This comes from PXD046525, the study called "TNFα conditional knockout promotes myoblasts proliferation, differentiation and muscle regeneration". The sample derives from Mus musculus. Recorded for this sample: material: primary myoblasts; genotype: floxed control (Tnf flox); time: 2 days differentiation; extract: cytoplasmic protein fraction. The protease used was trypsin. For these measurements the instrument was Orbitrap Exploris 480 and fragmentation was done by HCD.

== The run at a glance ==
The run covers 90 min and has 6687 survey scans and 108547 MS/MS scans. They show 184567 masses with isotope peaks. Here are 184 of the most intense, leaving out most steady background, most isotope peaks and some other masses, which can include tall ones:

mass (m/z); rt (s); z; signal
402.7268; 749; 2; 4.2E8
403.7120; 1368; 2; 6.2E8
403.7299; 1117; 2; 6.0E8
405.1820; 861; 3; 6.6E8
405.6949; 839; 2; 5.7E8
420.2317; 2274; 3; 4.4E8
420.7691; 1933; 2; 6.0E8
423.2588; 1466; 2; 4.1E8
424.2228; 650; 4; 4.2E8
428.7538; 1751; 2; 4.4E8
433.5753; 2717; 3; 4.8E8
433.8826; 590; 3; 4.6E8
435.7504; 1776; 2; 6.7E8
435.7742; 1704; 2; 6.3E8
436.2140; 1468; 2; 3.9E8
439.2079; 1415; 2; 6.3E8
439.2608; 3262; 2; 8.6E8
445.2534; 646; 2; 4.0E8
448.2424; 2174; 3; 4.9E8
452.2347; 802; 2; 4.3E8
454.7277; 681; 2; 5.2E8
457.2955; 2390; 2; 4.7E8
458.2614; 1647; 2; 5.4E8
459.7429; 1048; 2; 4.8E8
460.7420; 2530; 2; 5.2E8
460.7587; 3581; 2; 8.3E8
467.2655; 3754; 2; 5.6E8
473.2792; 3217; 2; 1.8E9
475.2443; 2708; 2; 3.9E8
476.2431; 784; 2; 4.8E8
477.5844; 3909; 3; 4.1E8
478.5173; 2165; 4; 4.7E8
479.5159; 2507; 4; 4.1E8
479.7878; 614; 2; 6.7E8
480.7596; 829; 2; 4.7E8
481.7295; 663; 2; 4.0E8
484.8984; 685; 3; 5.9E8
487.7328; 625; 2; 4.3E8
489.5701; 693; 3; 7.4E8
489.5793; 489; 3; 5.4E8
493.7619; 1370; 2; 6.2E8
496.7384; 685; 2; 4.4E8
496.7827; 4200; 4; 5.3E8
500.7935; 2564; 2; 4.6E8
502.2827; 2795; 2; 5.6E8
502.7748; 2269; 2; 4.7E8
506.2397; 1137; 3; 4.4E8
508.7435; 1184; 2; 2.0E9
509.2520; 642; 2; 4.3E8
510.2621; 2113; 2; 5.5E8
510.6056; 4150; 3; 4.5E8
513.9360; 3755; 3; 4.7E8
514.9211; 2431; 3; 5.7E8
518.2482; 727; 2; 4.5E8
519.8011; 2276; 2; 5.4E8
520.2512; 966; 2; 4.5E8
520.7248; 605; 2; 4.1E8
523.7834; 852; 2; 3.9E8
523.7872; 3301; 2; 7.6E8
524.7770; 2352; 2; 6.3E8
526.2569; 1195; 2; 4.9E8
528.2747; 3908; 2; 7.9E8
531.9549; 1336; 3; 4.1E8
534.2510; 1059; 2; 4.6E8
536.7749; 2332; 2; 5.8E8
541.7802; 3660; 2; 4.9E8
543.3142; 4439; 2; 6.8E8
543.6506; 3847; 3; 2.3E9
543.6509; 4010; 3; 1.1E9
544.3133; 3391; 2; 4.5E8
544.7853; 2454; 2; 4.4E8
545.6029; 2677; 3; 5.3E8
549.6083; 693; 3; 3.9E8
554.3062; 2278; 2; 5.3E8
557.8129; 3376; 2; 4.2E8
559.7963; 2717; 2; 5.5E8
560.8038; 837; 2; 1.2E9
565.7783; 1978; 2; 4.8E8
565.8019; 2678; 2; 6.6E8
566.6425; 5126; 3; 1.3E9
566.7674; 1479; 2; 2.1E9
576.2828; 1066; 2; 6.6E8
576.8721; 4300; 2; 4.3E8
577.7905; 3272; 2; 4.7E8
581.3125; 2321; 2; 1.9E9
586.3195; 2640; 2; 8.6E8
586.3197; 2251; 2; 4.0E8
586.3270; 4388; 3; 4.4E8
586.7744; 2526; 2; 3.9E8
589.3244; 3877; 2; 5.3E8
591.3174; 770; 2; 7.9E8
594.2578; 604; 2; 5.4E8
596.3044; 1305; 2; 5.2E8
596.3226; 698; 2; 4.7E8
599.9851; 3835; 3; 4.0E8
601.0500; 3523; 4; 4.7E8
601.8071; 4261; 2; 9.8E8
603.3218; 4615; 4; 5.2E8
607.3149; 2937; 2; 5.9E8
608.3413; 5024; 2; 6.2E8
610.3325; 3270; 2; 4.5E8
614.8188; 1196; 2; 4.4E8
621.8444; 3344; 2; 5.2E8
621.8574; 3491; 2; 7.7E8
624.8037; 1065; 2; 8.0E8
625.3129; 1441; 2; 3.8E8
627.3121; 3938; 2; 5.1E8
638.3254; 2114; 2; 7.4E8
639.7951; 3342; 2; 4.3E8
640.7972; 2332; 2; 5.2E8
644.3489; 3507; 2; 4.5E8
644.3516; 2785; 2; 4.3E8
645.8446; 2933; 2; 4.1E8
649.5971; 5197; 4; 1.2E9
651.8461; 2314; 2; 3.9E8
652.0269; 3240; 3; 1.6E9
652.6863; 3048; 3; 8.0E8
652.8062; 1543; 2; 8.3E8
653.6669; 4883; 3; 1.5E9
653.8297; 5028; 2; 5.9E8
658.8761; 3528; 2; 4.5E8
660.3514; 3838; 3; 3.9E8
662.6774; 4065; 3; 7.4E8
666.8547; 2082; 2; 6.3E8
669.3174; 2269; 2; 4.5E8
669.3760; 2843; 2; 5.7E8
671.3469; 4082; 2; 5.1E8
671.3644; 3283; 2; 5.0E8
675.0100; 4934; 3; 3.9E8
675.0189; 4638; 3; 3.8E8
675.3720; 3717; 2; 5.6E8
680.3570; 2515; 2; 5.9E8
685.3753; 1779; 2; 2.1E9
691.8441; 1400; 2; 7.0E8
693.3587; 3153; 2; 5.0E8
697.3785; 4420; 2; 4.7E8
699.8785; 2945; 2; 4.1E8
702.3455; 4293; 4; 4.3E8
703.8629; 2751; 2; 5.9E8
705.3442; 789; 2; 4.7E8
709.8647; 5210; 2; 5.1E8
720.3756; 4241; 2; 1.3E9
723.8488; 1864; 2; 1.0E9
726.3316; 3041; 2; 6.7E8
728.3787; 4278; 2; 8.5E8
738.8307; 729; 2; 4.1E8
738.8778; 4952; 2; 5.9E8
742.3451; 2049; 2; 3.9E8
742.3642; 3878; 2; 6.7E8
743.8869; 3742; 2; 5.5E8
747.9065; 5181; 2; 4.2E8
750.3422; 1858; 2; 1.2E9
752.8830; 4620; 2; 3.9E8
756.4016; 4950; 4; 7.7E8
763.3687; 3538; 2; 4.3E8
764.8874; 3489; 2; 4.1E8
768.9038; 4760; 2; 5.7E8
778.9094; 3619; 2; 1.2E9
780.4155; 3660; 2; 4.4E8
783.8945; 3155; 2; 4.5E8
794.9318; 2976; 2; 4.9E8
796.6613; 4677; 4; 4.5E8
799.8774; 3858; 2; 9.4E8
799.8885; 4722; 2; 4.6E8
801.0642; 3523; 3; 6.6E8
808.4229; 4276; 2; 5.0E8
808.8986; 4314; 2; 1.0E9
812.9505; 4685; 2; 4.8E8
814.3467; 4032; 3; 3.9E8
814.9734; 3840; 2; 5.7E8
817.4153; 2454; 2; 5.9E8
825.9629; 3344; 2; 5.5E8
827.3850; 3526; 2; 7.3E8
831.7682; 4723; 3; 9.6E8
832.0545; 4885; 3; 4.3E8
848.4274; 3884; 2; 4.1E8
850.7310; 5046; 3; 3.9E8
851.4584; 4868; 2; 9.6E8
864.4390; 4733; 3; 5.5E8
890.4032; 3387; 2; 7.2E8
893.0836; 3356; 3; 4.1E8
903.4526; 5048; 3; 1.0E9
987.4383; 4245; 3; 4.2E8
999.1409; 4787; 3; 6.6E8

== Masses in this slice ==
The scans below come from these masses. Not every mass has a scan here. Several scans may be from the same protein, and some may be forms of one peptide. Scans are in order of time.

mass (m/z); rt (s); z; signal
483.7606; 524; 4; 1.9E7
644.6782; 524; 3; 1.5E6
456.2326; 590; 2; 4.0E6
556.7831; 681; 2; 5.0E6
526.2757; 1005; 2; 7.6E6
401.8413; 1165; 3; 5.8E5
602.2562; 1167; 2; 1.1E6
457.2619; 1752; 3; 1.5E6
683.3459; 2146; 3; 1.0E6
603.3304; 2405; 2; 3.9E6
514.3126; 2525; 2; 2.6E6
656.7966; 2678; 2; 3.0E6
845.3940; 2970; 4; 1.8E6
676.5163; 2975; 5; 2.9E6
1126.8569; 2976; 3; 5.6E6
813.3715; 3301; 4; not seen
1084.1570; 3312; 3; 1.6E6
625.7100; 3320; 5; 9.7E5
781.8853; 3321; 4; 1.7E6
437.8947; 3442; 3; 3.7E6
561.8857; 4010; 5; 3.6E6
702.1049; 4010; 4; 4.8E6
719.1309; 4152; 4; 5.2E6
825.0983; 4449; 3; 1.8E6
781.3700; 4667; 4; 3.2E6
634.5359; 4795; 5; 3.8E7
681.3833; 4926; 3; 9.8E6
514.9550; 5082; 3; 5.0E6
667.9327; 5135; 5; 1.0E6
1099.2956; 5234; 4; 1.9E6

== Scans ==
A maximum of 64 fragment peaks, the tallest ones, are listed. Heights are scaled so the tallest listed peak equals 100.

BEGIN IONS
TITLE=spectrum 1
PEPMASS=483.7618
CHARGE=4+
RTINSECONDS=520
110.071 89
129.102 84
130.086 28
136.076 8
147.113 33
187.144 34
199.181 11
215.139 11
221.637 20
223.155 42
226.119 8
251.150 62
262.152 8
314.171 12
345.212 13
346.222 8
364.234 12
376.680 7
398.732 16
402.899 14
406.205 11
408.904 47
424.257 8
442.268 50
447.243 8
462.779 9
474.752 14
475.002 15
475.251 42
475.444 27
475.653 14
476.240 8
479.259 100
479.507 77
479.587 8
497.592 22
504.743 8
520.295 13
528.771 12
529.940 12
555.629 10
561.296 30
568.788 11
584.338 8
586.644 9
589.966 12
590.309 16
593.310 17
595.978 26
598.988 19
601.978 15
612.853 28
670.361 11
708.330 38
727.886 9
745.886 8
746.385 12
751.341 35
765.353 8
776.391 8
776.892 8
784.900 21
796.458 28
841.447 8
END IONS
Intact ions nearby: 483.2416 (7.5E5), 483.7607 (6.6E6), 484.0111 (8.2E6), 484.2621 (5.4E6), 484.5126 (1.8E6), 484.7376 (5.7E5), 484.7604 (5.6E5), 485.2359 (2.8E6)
Potential peptides: {"HLLDNDGKDKPEKPPTK": "99%"}
Peak identities: immonium H 110.071, y1-H2O 129.102, y1-NH3 130.086, y1 147.113, y4++ 221.637, a2 223.155, b2 251.150, y3 345.212, b3-H2O 346.222, b3 364.234, y7++ 398.732, y11+++ 408.904, y4-H2O 424.257, y4 442.268, y12+++ 447.243, y8++ 462.779, b4 479.259, prec-NH3++++ 479.507, b13+++ 497.592, b9++ 504.743, y9++ 520.295, b14+++ 529.940, y15+++ 561.296, b10++ 568.788, y10++ 584.338, b5 593.310, b16+++ 595.978, y16+++ 598.988, y11++ 612.853, y12++ 670.361, b6 708.330, b13++ 745.886, b13++ isotope 746.385, b7 765.353, y14-NH3++ 776.391, y14-NH3++ isotope 776.892, y14++ 784.900, y7 796.458, y15++ 841.447

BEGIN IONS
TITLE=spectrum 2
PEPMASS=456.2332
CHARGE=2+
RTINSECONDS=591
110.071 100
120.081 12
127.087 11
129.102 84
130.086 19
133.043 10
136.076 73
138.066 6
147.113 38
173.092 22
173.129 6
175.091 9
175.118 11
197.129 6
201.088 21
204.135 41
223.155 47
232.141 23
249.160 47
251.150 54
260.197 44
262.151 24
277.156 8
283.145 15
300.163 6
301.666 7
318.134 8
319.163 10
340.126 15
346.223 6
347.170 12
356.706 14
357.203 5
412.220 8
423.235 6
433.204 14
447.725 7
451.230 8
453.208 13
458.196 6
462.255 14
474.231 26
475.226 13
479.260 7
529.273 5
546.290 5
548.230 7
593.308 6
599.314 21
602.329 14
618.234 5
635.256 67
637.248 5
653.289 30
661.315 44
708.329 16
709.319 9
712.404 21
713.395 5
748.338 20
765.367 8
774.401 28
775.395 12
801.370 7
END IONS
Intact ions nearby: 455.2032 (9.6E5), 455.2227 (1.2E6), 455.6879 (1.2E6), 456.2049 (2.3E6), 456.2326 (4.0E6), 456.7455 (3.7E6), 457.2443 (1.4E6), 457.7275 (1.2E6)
Compared with scan 1, the neutral mass is about 1020.57 Da lighter. The peaks in common include scan 1's b2, b4, b5, b6 and y1.
Potential peptides: {"HLLDNDGK": "99%"}
Peak identities: immonium H 110.071, y1-H2O 129.102, y1-NH3 130.086, y1 147.113, y2 204.135, a2 223.155, b2 251.150, y3 319.163, b3-H2O 346.223, y4 433.204, prec-NH3++ 447.725, b4 479.260, y5 548.230, b5 593.308, y6 661.315, b6 708.329, y7 774.401

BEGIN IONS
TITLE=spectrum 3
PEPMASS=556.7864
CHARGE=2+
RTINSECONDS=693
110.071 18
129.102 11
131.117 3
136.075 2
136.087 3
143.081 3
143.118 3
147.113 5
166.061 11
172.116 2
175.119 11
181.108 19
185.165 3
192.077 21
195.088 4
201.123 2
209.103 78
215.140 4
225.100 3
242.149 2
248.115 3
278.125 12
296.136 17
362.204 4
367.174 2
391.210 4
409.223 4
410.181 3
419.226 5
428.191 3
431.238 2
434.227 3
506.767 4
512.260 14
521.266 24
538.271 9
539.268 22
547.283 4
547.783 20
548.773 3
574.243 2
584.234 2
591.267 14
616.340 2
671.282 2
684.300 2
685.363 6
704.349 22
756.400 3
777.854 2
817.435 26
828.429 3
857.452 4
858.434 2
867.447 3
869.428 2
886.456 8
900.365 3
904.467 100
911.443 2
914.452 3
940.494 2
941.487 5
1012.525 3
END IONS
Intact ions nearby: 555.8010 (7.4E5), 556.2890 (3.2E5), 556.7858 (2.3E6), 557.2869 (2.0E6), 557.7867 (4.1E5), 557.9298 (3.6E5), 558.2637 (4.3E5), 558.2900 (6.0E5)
Potential peptides: {"AHSLLC(cam)QQR": "99%"}
Peak identities: immonium H 110.071, y1 175.119, a2 181.108, internal-SL 201.123, b2 209.103, internal-HS 225.100, b3-H2O 278.125, b3 296.136, b4-H2O 391.210, b4 409.223, y3 431.238, y8-H2O++ 512.260, y8++ 521.266, prec-H2O++ 547.783, y4-NH3 574.243, y4 591.267, y5 704.349, y6 817.435, y7-H2O 886.456, y7 904.467

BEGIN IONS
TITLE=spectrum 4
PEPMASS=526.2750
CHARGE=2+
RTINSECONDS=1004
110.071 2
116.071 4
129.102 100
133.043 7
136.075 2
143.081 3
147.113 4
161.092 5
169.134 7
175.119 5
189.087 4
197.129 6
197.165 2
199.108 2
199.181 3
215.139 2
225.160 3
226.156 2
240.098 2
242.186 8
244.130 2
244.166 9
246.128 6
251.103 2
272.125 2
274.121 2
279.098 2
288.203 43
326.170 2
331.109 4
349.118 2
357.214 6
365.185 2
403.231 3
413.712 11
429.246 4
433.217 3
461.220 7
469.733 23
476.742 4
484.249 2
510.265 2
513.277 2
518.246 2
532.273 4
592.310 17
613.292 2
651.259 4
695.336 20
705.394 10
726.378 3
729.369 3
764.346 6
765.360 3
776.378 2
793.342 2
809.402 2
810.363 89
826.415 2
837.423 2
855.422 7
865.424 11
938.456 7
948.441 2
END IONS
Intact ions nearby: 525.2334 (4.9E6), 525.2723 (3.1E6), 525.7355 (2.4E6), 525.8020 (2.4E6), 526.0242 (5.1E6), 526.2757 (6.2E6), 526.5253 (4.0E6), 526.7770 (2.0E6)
Potential peptides: {"LKDYEDLR": "99%"}
Peak identities: immonium Y 136.075, y1 175.119, b2-NH3 225.160, b2 242.186, internal-KD 244.130, internal-DY-CO 251.103, internal-DY 279.098, y2 288.203, b3 357.214, y3 403.231, y7-NH3++ 461.220, y7++ 469.733, y4 532.273, y5 695.336, b6 764.346, y6-NH3 793.342, y6 810.363, y7 938.456
Likely also present: STC(cam)IYGGAPK (2+, m/z 527.26): y1 147.113, b2 189.087, y2 244.166, b3 349.118, y5 429.246, y6 592.310, y7 705.394, y8 865.424

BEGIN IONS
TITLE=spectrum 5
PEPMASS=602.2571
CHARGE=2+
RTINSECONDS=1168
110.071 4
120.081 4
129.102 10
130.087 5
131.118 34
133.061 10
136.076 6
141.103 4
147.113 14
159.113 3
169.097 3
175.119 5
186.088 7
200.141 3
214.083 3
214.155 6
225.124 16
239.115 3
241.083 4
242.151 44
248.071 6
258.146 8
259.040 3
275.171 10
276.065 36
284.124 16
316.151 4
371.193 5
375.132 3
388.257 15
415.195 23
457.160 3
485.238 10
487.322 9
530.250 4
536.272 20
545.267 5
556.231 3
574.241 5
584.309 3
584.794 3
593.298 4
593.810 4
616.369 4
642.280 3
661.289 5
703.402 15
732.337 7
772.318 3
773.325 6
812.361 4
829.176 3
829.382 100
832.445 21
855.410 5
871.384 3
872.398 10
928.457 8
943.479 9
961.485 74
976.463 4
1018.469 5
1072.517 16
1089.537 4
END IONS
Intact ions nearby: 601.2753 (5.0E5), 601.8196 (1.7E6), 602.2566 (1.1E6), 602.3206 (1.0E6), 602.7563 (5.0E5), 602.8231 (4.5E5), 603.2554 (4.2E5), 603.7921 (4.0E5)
Potential peptides: {"DC(cam)VPAMMHSR": "99%"}
Peak identities: immonium H 110.071, y1 175.119, a2 248.071, b2 276.065, b3 375.132, y7++ 415.195, y4 530.250, y5 661.289, y7-NH3 812.361, y7 829.382, y8 928.457
Likely also present: LQEESEVLQK (2+, m/z 601.82): y1 147.113, b2 242.151, y2 275.171, b3 371.193, y3 388.257, y4 487.322, y5 616.369, y6 703.402, y7 832.445, y8 961.485, y9 1089.537

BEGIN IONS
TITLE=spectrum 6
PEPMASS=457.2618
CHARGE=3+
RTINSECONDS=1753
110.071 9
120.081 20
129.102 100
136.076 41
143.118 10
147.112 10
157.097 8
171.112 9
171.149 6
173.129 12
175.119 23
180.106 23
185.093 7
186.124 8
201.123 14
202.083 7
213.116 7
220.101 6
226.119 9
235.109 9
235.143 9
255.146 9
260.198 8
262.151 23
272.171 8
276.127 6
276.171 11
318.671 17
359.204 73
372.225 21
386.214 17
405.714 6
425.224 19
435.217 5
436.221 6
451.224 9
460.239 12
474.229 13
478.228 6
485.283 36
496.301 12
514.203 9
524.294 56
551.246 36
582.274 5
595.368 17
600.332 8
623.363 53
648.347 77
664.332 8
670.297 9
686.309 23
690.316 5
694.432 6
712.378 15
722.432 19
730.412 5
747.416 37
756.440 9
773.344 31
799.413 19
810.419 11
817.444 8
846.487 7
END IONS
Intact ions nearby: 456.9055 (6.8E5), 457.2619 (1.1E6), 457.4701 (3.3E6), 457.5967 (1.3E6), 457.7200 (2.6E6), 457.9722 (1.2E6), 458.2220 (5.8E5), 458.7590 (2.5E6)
Potential peptides: {"RNPGVVVYVNPR": "99%"}
Peak identities: immonium Y 136.076, y1 175.119, b4++ 213.116, y2-NH3 255.146, y2 272.171, y3 386.214, b4 425.224, y4 485.283, a5 496.301, b5 524.294, a6 595.368, b6 623.363, y5 648.347, a7 694.432, b7 722.432, y6 747.416, y7 846.487

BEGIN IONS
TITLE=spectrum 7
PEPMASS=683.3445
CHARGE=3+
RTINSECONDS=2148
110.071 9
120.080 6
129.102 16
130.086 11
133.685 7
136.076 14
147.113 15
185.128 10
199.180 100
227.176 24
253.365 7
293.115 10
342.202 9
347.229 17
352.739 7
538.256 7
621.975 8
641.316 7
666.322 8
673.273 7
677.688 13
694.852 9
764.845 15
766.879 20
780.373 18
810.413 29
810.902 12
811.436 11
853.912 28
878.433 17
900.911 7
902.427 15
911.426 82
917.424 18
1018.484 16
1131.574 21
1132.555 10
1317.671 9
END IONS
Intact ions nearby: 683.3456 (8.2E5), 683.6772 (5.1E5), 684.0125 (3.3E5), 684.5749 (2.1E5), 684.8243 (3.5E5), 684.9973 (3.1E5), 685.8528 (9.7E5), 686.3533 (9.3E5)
Potential peptides: {"LIDSSGSASVLTHSSSGN(deam)SLK": "95%"}
Peak identities: immonium H 110.071, y1-H2O 129.102, y1-NH3 130.086, y1 147.113, a2 199.180, b2 227.176, b3 342.202, y3 347.229, y14++ 694.852, y16++ 766.879, y8 780.373, y18++ 853.912, y19-H2O++ 902.427, y19++ 911.426, y9 917.424, y10 1018.484, y13 1317.671

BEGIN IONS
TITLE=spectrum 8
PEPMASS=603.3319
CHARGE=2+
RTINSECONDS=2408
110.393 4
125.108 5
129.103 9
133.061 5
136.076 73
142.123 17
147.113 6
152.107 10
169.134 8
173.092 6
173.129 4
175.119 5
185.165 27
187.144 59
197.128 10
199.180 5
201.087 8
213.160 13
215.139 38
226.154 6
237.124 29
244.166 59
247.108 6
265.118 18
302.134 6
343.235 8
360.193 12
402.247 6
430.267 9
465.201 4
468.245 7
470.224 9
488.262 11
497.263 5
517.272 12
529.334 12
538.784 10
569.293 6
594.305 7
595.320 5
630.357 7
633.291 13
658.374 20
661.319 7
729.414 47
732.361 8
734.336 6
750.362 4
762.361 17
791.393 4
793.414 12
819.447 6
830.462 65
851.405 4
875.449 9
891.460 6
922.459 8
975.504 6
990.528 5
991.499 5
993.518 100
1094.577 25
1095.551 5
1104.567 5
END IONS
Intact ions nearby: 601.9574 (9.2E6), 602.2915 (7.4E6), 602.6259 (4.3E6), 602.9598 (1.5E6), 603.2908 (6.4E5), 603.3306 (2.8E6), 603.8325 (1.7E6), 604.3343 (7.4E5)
Potential peptides: {"IVAEYLN(deam)GAVR": "90%"}
Peak identities: immonium Y 136.076, y1 175.119, a2 185.165, b2 213.160, y4 402.247, y5 517.272, y6 630.357, y7 793.414, y8 922.459, y9-H2O 975.504

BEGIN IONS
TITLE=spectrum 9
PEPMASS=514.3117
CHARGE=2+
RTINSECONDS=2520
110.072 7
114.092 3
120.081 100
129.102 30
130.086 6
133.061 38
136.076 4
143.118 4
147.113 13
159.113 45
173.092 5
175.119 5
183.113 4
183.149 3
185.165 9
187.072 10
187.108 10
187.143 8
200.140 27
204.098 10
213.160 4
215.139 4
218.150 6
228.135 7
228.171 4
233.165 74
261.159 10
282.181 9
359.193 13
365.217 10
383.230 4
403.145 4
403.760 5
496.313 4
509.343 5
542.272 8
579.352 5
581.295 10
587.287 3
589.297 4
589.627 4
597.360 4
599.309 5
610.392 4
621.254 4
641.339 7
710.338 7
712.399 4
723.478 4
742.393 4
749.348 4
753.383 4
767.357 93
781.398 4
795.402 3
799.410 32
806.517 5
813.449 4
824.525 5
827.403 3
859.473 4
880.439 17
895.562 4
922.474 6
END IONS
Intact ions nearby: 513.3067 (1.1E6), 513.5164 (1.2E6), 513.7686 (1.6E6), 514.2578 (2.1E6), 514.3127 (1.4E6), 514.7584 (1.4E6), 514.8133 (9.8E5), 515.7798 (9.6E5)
Potential peptides: {"KVPAITLTAN": "85%"}
Peak identities: y1 133.061, y2-NH3 187.072, y2 204.098, b2 228.171, b8-H2O++ 403.760, b5 509.343, b6 610.392, b7 723.478, b8-H2O 806.517, b8 824.525, b9 895.562

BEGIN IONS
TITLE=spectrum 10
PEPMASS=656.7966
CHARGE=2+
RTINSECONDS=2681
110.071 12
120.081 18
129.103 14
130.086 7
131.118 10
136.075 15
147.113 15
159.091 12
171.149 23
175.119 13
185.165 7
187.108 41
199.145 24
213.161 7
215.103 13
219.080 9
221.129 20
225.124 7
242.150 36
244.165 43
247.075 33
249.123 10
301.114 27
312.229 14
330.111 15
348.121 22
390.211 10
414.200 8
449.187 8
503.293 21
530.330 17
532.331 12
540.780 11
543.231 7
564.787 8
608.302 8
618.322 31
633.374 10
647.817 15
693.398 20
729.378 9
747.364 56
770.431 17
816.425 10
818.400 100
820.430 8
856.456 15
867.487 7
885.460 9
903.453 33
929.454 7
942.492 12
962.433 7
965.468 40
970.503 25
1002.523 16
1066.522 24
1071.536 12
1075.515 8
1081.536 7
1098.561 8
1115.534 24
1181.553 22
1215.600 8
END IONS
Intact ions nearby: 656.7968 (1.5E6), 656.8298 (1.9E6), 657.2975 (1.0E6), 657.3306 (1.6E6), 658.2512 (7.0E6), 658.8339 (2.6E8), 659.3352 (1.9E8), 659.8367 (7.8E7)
Potential peptides: {"MDTFAEDLTNR": "99%"}
Peak identities: immonium F 120.081, y1 175.119, a2 219.080, b2 247.075, b3-H2O 330.111, b3 348.121, y3 390.211, y4 503.293, y5 618.322, y6 747.364, y7 818.400, y8 965.468, y9 1066.522, y10 1181.553

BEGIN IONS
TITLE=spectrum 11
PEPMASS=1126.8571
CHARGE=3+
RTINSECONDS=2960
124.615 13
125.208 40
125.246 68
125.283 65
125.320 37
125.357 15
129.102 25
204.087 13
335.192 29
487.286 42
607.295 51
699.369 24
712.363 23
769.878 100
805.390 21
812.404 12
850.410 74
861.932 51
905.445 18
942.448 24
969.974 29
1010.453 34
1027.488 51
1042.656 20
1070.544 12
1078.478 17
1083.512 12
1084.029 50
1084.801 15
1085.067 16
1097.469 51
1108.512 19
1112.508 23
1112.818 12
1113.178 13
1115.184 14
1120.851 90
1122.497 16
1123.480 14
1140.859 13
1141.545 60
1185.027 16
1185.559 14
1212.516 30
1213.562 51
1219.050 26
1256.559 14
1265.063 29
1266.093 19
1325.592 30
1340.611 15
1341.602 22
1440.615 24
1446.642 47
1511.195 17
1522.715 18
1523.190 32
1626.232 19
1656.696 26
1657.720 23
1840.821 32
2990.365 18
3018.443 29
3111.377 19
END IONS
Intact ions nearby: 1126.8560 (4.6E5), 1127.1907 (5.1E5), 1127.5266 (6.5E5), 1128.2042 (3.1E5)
Potential peptides: {"KTEKPDQDRDPIDALSEDLDSC(cam)PSTTETSK": "99%"}
Peak identities: y1-H2O 129.102, y3 335.192, b4 487.286, b10++ 607.295, b6 699.369, b12++ 712.363, b13++ 769.878, b14++ 805.390, y8 850.410, b15++ 861.932, b16++ 905.445, b8 942.448, b17++ 969.974, y9 1010.453, b18++ 1027.488, y20++ 1083.512, b19++ 1084.029, y10 1097.469, prec-H2O+++ 1120.851, b20++ 1141.545, y11 1212.516, b10 1213.562, y22++ 1219.050, b22-NH3++ 1256.559, b22++ 1265.063, y12 1325.592, y24++ 1340.611, y13 1440.615, y26++ 1446.642, b27++ 1522.715, y15 1656.696, y17 1840.821

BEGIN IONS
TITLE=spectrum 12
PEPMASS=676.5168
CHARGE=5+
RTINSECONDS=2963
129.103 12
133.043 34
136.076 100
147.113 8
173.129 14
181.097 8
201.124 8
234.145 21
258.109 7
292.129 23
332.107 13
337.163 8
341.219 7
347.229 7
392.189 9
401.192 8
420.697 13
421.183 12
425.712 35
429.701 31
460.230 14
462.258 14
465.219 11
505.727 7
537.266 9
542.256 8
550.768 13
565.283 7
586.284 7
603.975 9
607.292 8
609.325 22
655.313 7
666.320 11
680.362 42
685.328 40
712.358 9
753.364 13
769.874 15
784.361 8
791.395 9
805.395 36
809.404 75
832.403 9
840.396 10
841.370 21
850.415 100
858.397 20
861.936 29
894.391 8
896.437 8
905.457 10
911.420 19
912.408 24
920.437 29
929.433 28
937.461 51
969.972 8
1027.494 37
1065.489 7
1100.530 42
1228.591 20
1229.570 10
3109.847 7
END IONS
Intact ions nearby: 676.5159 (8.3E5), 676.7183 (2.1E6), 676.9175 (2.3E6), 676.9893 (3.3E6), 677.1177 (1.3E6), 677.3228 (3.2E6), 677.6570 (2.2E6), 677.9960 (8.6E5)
The same neutral mass as scan 11, in a different charge state and at about the same time. Recurring here: that scan's b12++, b13++, b14++, b15++, b16++, b17++, b18++ and y8.
Potential peptides: {"KTEKPDQDRDPIDALSEDLDSC(cam)PSTTETSK": "99%"}
Peak identities: y1-H2O 129.103, immonium C(cam) 133.043, y1 147.113, internal-LS-CO 173.129, internal-LS 201.124, y2 234.145, internal-SED 332.107, y8++ 425.712, y9++ 505.727, b14+++ 537.266, y5 565.283, b16+++ 603.975, b10++ 607.292, b18+++ 685.328, b12++ 712.358, y7 753.364, b13++ 769.874, b14++ 805.395, y8-H2O 832.403, y8 850.415, b15++ 861.936, b16++ 905.457, b17++ 969.972, b18++ 1027.494

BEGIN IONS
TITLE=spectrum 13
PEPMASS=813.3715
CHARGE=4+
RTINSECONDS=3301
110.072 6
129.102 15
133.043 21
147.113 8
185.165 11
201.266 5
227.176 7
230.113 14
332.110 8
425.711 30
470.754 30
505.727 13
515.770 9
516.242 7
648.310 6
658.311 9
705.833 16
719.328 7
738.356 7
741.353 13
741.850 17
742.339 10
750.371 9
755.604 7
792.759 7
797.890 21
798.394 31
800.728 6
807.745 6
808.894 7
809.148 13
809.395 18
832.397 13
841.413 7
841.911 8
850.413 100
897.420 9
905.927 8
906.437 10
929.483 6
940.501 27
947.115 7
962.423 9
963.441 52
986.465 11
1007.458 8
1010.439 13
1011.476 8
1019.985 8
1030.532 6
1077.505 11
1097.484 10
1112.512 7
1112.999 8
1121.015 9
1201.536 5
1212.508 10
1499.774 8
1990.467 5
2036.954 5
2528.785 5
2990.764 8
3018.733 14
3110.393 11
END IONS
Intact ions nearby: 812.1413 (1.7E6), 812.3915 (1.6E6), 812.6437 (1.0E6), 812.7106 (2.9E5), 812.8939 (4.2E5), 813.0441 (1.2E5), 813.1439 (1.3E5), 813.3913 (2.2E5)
Compared with scan 12, the neutral mass is about 128.09 Da lighter. Recurring here: scan 12's y1, y8, y8++ and y9++. Moved by the same mass, divided by the ion's charge: scan 12's b12++ to 648.310 (b11++ here), b13++ to 705.833 (b12++ here), b14++ to 741.353 (b13++ here), b15++ to 797.890 (b14++ here), b16++ to 841.413 (b15++ here).
Potential peptides: {"TEKPDQDRDPIDALSEDLDSC(cam)PSTTETSK": "90%"}
Peak identities: y1-H2O 129.102, immonium C(cam) 133.043, y1 147.113, internal-SED 332.110, y8++ 425.711, y9++ 505.727, b11++ 648.310, b12++ 705.833, b13++ 741.353, b13++ isotope 741.850, b14++ 797.890, b14++ isotope 798.394, y8-H2O 832.397, b15++ 841.413, b15++ isotope 841.911, y8 850.413, b16-NH3++ 897.420, b16++ 905.927, b16++ isotope 906.437, b17++ 963.441, y27+++ 1007.458, y9 1010.439, b18-NH3++ 1011.476, b18++ 1019.985, b19++ 1077.505, y10 1097.484, b20-NH3++ 1112.512, b20++ 1121.015, y11 1212.508

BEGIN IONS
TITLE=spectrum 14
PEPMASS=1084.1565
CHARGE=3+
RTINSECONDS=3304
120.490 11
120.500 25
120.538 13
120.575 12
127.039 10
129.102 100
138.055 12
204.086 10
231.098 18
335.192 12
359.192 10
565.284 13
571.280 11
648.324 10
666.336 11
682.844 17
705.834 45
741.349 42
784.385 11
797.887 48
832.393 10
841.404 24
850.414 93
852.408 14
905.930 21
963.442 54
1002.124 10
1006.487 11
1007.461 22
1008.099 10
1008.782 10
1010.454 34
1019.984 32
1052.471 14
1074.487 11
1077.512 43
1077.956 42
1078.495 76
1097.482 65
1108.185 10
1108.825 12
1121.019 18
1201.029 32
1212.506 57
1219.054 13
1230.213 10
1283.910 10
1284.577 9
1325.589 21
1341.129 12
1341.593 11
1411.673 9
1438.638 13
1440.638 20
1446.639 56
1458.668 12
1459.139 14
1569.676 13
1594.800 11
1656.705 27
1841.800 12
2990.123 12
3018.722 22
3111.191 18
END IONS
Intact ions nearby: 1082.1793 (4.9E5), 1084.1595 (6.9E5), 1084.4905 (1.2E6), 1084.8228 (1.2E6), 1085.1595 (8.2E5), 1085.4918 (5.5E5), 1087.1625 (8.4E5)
The same neutral mass as scan 13, at another charge and at about the same time. The peaks in common include scan 13's b18++, b19++, b20++, y8, y9, y10, y11 and y27+++.
Potential peptides: {"TEKPDQDRDPIDALSEDLDSC(cam)PSTTETSK": "99%"}
Peak identities: y1-H2O 129.102, b2 231.098, y3 335.192, b3 359.192, y5 565.284, b5 571.280, b11++ 648.324, y6 666.336, b12++ 705.834, b13++ 741.349, b14++ 797.887, y8-H2O 832.393, b15++ 841.404, y8 850.414, b16++ 905.930, b17++ 963.442, y27+++ 1007.461, y9 1010.454, b18++ 1019.984, y20-H2O++ 1074.487, b19++ 1077.512, prec-NH3+++ 1078.495, y10 1097.482, b20++ 1121.019, b21++ 1201.029, y11 1212.506, y22++ 1219.054, b23-NH3++ 1284.577, y12 1325.589, y13 1440.638, y26++ 1446.639, y14 1569.676, b14 1594.800, y15 1656.705

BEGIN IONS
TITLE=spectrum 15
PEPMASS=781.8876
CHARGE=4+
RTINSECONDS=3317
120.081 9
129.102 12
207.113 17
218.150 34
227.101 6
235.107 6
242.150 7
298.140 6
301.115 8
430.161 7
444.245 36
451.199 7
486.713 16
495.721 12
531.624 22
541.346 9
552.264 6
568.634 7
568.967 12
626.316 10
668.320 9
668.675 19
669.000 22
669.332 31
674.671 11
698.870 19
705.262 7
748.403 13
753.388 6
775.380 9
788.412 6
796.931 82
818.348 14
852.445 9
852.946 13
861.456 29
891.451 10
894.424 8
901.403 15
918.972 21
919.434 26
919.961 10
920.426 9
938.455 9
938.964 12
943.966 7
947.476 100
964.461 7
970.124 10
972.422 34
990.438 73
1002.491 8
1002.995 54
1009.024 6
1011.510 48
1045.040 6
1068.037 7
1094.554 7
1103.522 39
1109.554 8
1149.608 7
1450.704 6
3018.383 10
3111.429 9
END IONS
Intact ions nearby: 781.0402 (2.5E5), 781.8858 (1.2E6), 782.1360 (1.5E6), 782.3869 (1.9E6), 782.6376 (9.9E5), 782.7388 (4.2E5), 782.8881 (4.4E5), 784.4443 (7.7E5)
Potential peptides: {"SFSMHDLTAIQGDEPVGHRPYQTLPEAK": "99%"}
Peak identities: immonium F 120.081, y1-H2O 129.102, a2 207.113, y2 218.150, internal-EP 227.101, b2 235.107, internal-IQ 242.150, internal-PEA 298.140, internal-QGD 301.115, y4 444.245, b8-H2O++ 451.199, b9-H2O++ 486.713, b9++ 495.721, y14+++ 531.624, b10++ 552.264, y18+++ 674.671, y12++ 698.870, b6 705.262, y13++ 748.403, y14-NH3++ 788.412, y14++ 796.931, b7 818.348, y15-H2O++ 852.445, y15-NH3++ 852.946, y15++ 861.456, y24+++ 891.451, b24+++ 894.424, y16++ 918.972, y17-NH3++ 938.964, y17++ 947.476, b9-H2O 972.422, b9 990.438, y18-H2O++ 1002.491, y18-NH3++ 1002.995, y18++ 1011.510, y19++ 1068.037, y20-H2O++ 1094.554, b10 1103.522

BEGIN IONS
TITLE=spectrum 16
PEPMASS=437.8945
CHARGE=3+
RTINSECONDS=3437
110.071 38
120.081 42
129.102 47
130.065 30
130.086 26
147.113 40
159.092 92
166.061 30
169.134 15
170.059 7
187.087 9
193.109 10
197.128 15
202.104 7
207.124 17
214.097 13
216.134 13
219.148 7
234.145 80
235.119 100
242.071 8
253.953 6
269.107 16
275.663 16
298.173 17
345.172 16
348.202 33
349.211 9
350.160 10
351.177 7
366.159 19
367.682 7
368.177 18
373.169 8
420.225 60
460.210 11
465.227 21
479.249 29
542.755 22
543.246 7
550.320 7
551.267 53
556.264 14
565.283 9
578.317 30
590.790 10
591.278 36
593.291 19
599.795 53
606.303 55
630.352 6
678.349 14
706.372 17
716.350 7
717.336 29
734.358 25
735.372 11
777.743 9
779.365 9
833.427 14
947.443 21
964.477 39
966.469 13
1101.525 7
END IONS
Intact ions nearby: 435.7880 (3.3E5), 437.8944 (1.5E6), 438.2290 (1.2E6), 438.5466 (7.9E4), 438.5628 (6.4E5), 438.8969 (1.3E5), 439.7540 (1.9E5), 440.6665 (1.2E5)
Potential peptides: {"LPHMVQWWSK": "99%"}
Peak identities: immonium H 110.071, y1-H2O 129.102, y1-NH3 130.086, y1 147.113, immonium W 159.092, y3-NH3++ 202.104, internal-PH-CO 207.124, y2-H2O 216.134, y2 234.145, internal-PH 235.119, internal-HM 269.107, b6-NH3++ 345.172, b3 348.202, internal-PHM 366.159, y5++ 367.682, internal-HMV 368.177, y3 420.225, internal-PHMV 465.227, b4 479.249, y8-NH3++ 542.755, a5 550.320, y8++ 551.267, b5 578.317, y9-H2O++ 590.790, y9-NH3++ 591.278, y9++ 599.795, y4 606.303, b6 706.372, y5-H2O 716.350, y5-NH3 717.336, y5 734.358, internal-PHMVQW 779.365, y6 833.427, y7-NH3 947.443, y7 964.477, y8 1101.525

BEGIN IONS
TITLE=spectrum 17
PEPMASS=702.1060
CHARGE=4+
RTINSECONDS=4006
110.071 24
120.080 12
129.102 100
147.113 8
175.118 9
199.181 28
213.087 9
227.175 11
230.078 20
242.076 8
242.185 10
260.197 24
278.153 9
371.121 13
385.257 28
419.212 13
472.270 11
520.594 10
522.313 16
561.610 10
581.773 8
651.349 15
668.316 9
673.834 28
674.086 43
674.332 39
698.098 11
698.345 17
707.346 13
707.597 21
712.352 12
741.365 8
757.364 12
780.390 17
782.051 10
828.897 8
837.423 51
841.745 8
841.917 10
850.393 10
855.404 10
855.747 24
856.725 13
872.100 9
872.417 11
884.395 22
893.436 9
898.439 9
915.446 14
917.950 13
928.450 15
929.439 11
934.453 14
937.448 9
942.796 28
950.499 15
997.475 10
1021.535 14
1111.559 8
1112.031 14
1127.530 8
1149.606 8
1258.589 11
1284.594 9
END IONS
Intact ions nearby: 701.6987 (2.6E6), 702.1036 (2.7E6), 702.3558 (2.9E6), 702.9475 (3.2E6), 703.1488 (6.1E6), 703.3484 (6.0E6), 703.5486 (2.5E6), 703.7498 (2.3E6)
Potential peptides: {"IKDNINC(cam)LFQHC(cam)IQALGEEHPIR": "99%"}
Peak identities: immonium H 110.071, immonium F 120.080, y1 175.118, b2 242.185, y3 385.257, y7++ 419.212, y13+++ 520.594, y4 522.313, y5 651.349, y22++++ 673.834, y22++++ isotope 674.086, y22++++ 2nd isotope 674.332, y18+++ 741.365, y6 780.390, b13++ 828.897, y7 837.423, y21+++ 855.404, y15++ 917.950, b15++ 928.450, y8 950.499, y9 1021.535, y10 1149.606

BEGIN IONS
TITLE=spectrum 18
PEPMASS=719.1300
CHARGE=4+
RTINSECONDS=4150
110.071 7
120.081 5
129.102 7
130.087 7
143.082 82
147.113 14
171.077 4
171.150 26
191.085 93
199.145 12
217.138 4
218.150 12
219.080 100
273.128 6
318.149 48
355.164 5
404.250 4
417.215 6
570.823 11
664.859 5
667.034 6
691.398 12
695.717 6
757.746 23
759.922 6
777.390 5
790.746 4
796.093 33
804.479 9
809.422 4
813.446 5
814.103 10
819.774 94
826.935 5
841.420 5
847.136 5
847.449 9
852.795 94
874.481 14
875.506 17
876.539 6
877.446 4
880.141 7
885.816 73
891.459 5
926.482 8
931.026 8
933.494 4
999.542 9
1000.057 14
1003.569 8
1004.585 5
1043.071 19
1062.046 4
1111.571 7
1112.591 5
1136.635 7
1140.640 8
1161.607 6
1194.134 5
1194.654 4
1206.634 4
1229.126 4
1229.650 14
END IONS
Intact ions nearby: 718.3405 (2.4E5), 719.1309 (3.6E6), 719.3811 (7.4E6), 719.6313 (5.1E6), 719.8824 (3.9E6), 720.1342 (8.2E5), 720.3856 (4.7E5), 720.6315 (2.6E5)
Potential peptides: {"SMVVADSVSHITQHLQHQALSSISVAK": "99%"}
Peak identities: immonium H 110.071, y1-H2O 129.102, y1-NH3 130.087, y1 147.113, internal-VV-CO 171.150, a2 191.085, internal-VV 199.145, y2 218.150, b2 219.080, b3 318.149, y4 404.250, b4 417.215, y11++ 570.823, y7 691.398, y19+++ 695.717, y21+++ 757.746, y14++ 759.922, y22+++ 796.093, y8 804.479, y23+++ 819.774, y24+++ 852.795, y16++ 874.481, y9 875.506, y25+++ 885.816, y17++ 931.026, y18++ 999.542, y10 1003.569, y19++ 1043.071, y11 1140.640, y23++ 1229.126

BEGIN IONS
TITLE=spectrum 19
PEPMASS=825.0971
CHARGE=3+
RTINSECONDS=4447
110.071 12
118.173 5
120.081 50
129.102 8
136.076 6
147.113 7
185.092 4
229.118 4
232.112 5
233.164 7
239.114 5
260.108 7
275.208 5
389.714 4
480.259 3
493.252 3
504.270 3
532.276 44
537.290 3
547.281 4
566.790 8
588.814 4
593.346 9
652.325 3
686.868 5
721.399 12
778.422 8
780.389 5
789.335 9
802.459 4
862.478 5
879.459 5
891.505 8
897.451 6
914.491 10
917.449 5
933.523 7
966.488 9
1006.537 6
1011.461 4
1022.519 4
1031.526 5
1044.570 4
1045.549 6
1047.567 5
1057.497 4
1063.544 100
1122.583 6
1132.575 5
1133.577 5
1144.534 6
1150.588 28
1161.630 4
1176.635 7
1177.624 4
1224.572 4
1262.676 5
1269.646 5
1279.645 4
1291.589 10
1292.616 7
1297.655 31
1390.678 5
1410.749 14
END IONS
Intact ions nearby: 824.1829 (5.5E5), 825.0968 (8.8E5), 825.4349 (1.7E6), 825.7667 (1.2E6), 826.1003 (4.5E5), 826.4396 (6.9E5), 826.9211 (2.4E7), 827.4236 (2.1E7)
Potential peptides: {"HTLQLQGLDSGFIPSVQDFDKK": "99%"}
Peak identities: immonium H 110.071, immonium F 120.081, y1-H2O 129.102, y1 147.113, internal-PS 185.092, internal-LD 229.118, b2 239.114, y2 275.208, b7++ 389.714, b4 480.259, y9++ 532.276, b10++ 547.281, b11-H2O++ 566.790, y10++ 588.814, b5 593.346, y5 652.325, b6 721.399, b7 778.422, y6 780.389, y7 879.459, b8 891.505, y8 966.488, b9 1006.537, y9-H2O 1045.549, y9 1063.544, b11-H2O 1132.575, b11-NH3 1133.577, b11 1150.588, y10 1176.635, b12-H2O 1279.645, b12 1297.655, b13 1410.749

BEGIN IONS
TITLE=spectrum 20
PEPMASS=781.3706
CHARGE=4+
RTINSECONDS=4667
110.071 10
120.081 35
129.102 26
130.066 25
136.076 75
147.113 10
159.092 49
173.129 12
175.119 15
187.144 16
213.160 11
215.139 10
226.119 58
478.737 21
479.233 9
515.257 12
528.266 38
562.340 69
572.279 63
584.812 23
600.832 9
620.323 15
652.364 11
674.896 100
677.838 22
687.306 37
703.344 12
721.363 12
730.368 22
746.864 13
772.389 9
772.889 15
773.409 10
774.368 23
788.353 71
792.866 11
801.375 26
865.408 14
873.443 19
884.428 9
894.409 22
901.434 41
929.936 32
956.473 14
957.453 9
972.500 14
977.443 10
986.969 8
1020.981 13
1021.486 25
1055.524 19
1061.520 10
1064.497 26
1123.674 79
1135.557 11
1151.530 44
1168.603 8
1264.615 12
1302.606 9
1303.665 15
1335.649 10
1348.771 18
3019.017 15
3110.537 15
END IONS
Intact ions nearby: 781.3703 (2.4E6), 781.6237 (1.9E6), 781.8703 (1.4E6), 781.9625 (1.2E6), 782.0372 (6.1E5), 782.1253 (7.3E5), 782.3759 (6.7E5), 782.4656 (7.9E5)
Potential peptides: {"LLHHNDPEVLADSC(cam)WAISYLTDGPNER": "99%"}
Peak identities: immonium H 110.071, immonium Y 136.076, immonium W 159.092, y1 175.119, internal-LT-CO 187.144, internal-VL 213.160, internal-LT 215.139, b8++ 478.737, y4 515.257, b9++ 528.266, y5 572.279, b10++ 584.812, b11++ 620.323, b12++ 677.838, y6 687.306, b13++ 721.363, b6 730.368, y7 788.353, b14-NH3++ 792.866, b14++ 801.375, y8-NH3 884.428, b15++ 894.409, y8 901.434, b16++ 929.936, b8 956.473, b18-H2O++ 1020.981, b18-NH3++ 1021.486, b9 1055.524, y9 1064.497, y10 1151.530, b10 1168.603, y11 1264.615, y23-H2O++ 1302.606, y12 1335.649

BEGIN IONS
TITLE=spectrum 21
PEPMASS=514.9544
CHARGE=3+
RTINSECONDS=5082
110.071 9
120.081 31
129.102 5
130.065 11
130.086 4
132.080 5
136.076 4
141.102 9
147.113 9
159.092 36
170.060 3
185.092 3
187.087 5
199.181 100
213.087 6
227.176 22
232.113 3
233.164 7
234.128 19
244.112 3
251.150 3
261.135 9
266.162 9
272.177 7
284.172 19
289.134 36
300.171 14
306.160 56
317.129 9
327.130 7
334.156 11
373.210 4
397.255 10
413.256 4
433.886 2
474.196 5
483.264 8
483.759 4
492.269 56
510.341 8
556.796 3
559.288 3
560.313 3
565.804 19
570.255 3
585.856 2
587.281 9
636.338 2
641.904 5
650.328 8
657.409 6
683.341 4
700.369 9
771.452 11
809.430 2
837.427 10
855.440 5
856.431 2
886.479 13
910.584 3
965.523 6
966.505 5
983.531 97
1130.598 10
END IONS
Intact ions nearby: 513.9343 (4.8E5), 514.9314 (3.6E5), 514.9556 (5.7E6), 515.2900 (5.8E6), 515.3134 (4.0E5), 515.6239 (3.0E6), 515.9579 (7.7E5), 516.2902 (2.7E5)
Potential peptides: {"IIWFPDNFLIHK": "99%"}
Peak identities: immonium H 110.071, immonium F 120.081, y1-H2O 129.102, y1-NH3 130.086, y1 147.113, immonium W 159.092, internal-PD-CO 185.092, a2 199.181, internal-PD 213.087, b2 227.176, internal-IH 251.150, y2-H2O 266.162, internal-IW-CO 272.177, y2 284.172, internal-IW 300.171, internal-WF-CO 306.160, internal-PDN 327.130, internal-WF 334.156, y3 397.255, b3 413.256, internal-FPDN 474.196, y8-H2O++ 483.264, y8-NH3++ 483.759, y8++ 492.269, y4 510.341, y9-H2O++ 556.796, y9++ 565.804, internal-PDNFL 587.281, y10-NH3++ 650.328, y5 657.409, internal-PDNFLI 700.369, y6 771.452, y7 886.479, y8-H2O 965.523, y8-NH3 966.505, y8 983.531, y9 1130.598

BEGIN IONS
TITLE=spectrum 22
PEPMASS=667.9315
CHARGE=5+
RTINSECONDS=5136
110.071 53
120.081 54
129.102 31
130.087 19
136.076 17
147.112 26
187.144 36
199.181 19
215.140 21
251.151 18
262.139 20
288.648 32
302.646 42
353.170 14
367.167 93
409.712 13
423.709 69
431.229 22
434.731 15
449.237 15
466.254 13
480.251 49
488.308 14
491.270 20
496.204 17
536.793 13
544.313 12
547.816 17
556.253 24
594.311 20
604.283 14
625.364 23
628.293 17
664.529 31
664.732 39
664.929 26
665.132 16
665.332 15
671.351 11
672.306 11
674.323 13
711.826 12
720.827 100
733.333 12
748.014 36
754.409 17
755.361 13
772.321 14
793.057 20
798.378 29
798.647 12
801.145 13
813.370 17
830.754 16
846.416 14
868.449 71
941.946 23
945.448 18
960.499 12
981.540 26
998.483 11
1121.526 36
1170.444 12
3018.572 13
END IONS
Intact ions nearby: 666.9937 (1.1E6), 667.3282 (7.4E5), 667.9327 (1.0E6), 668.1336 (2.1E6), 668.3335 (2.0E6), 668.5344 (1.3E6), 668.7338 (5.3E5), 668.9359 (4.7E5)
Potential peptides: {"HLESHELLLDC(cam)YDKEIMDILNEHLLDK": "99%"}
Peak identities: immonium H 110.071, y1-H2O 129.102, y1-NH3 130.087, immonium Y 136.076, y1 147.112, b2 251.151, y2 262.139, b5++ 302.646, b6++ 367.167, b7++ 423.709, y7++ 434.731, b8++ 480.251, y4 488.308, y8++ 491.270, b9++ 536.793, y9++ 547.816, b10++ 594.311, b5 604.283, y5 625.364, b15+++ 628.293, prec-NH3^5 664.529, prec-NH3^5 isotope 664.732, prec-NH3^5 2nd isotope 664.929, prec-NH3^5 3rd isotope 665.132, b11++ 674.323, b6 733.333, b18+++ 748.014, y6 754.409, y18+++ 755.361, y19+++ 793.057, b13++ 813.370, y20+++ 830.754, b7 846.416, y7 868.449, b15++ 941.946, y8 981.540, b16++ 998.483, b18++ 1121.526

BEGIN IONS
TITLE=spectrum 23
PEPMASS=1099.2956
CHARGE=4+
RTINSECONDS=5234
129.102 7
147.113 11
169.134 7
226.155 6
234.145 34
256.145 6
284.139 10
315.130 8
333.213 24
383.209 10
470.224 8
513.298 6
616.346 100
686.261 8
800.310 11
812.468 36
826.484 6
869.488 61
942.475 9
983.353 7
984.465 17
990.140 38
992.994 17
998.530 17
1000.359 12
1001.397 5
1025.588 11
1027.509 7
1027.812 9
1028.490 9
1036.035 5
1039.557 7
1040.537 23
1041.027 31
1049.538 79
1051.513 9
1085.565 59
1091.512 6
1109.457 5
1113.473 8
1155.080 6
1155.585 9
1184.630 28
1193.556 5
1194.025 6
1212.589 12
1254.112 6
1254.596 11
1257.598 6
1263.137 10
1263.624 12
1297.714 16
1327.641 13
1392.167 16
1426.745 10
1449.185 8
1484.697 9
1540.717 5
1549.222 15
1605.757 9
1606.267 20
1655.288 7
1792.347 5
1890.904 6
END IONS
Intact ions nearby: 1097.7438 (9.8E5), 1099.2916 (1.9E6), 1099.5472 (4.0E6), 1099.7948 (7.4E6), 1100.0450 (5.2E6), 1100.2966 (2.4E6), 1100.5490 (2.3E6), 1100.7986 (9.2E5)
Potential peptides: {"KPYNPILGEIFQC(cam)HWTLPNDTEENAELVSEGPVPWVSK": "99%"}
Peak identities: y1-H2O 129.102, y1 147.113, b2 226.155, y2 234.145, internal-PW-CO 256.145, internal-PW 284.139, internal-ENA 315.130, y3 333.213, internal-VPW 383.209, y5 616.346, internal-PNDTEE 686.261, y7 812.468, b7 826.484, y8 869.488, b15++ 942.475, b25+++ 990.140, b16++ 992.994, y9 998.530, b17-H2O++ 1040.537, b17-NH3++ 1041.027, b17++ 1049.538, y10 1085.565, y20-H2O++ 1091.512, b19++ 1155.080, b19++ isotope 1155.585, y11 1184.630, b20++ 1212.589, b21-H2O++ 1254.112, b21-NH3++ 1254.596, y12 1297.714, b22++ 1327.641, b23++ 1392.167, y13 1426.745, b24++ 1449.185, b25++ 1484.697, b26-NH3++ 1540.717, b26++ 1549.222, b27++ 1605.757, b27++ isotope 1606.267, b28++ 1655.288

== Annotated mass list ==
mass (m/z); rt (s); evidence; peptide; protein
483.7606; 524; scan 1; HLLDNDGKDKPEKPPTK; Cast
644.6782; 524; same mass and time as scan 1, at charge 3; HLLDNDGKDKPEKPPTK; Cast
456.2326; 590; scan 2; HLLDNDGK; Cast
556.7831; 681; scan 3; AHSLLC(cam)QQR; Nt5c3b
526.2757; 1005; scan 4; LKDYEDLR; Lamc1
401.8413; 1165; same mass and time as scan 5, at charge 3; DC(cam)VPAMMHSR; Washc4
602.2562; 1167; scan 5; DC(cam)VPAMMHSR; Washc4
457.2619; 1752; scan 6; RNPGVVVYVNPR; Mrpl43
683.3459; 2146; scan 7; LIDSSGSASVLTHSSSGN(deam)SLK; Osbpl9
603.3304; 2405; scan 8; IVAEYLN(deam)GAVR; Mrpl43
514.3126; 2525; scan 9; KVPAITLTAN; Washc4
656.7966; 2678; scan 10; MDTFAEDLTNR; Washc4
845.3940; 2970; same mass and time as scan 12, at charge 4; KTEKPDQDRDPIDALSEDLDSC(cam)PSTTETSK; Cast
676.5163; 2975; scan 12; KTEKPDQDRDPIDALSEDLDSC(cam)PSTTETSK; Cast
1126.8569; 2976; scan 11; KTEKPDQDRDPIDALSEDLDSC(cam)PSTTETSK; Cast
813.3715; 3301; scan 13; TEKPDQDRDPIDALSEDLDSC(cam)PSTTETSK; Cast
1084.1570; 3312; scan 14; TEKPDQDRDPIDALSEDLDSC(cam)PSTTETSK; Cast
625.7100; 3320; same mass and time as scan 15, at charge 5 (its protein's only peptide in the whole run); SFSMHDLTAIQGDEPVGHRPYQTLPEAK; Reep3 (rests on one peptide)
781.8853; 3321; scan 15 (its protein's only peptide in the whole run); SFSMHDLTAIQGDEPVGHRPYQTLPEAK; Reep3 (rests on one peptide)
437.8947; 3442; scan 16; LPHMVQWWSK; Nt5c3b
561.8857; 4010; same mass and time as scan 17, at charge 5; IKDNINC(cam)LFQHC(cam)IQALGEEHPIR; Armh3
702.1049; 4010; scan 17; IKDNINC(cam)LFQHC(cam)IQALGEEHPIR; Armh3
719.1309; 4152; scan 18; SMVVADSVSHITQHLQHQALSSISVAK; Washc4
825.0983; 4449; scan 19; HTLQLQGLDSGFIPSVQDFDKK; Osbpl9
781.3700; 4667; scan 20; LLHHNDPEVLADSC(cam)WAISYLTDGPNER; Kpna2
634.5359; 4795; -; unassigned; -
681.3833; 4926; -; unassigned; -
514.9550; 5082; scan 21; IIWFPDNFLIHK; Washc4
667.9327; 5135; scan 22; HLESHELLLDC(cam)YDKEIMDILNEHLLDK; Washc4
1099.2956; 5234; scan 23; KPYNPILGEIFQC(cam)HWTLPNDTEENAELVSEGPVPWVSK; Osbpl9

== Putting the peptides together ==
- Scans 1, 2, 11, 12, 13 and 14: 4 peptides of Calpastatin (Cast, P51125). These scans cover residues 698-744 of its 788 residues.
- Scans 3 and 16: 2 peptides of 7-methylguanosine phosphate-specific 5'-nucleotidase (Nt5c3b, Q3UFY7). These scans cover residues 99-117 of its 300 residues.
- Scans 5, 9, 10, 18, 21 and 22: 6 peptides of WASH complex subunit 4 (Washc4, Q3UMB9). These scans cover residues 346-367, 426-436, 494-520 and 639-675 of its 1173 residues.
- Scans 6 and 8: 2 peptides of Large ribosomal subunit protein mL43 (Mrpl43, Q5RL20). These scans cover residues 57-68 and 75-85 of its 159 residues.
- Scans 7, 19 and 23: 3 peptides of Oxysterol-binding protein-related protein 9 (Osbpl9, A2A8Z1). These scans cover residues 101-122, 311-331 and 452-489 of its 736 residues.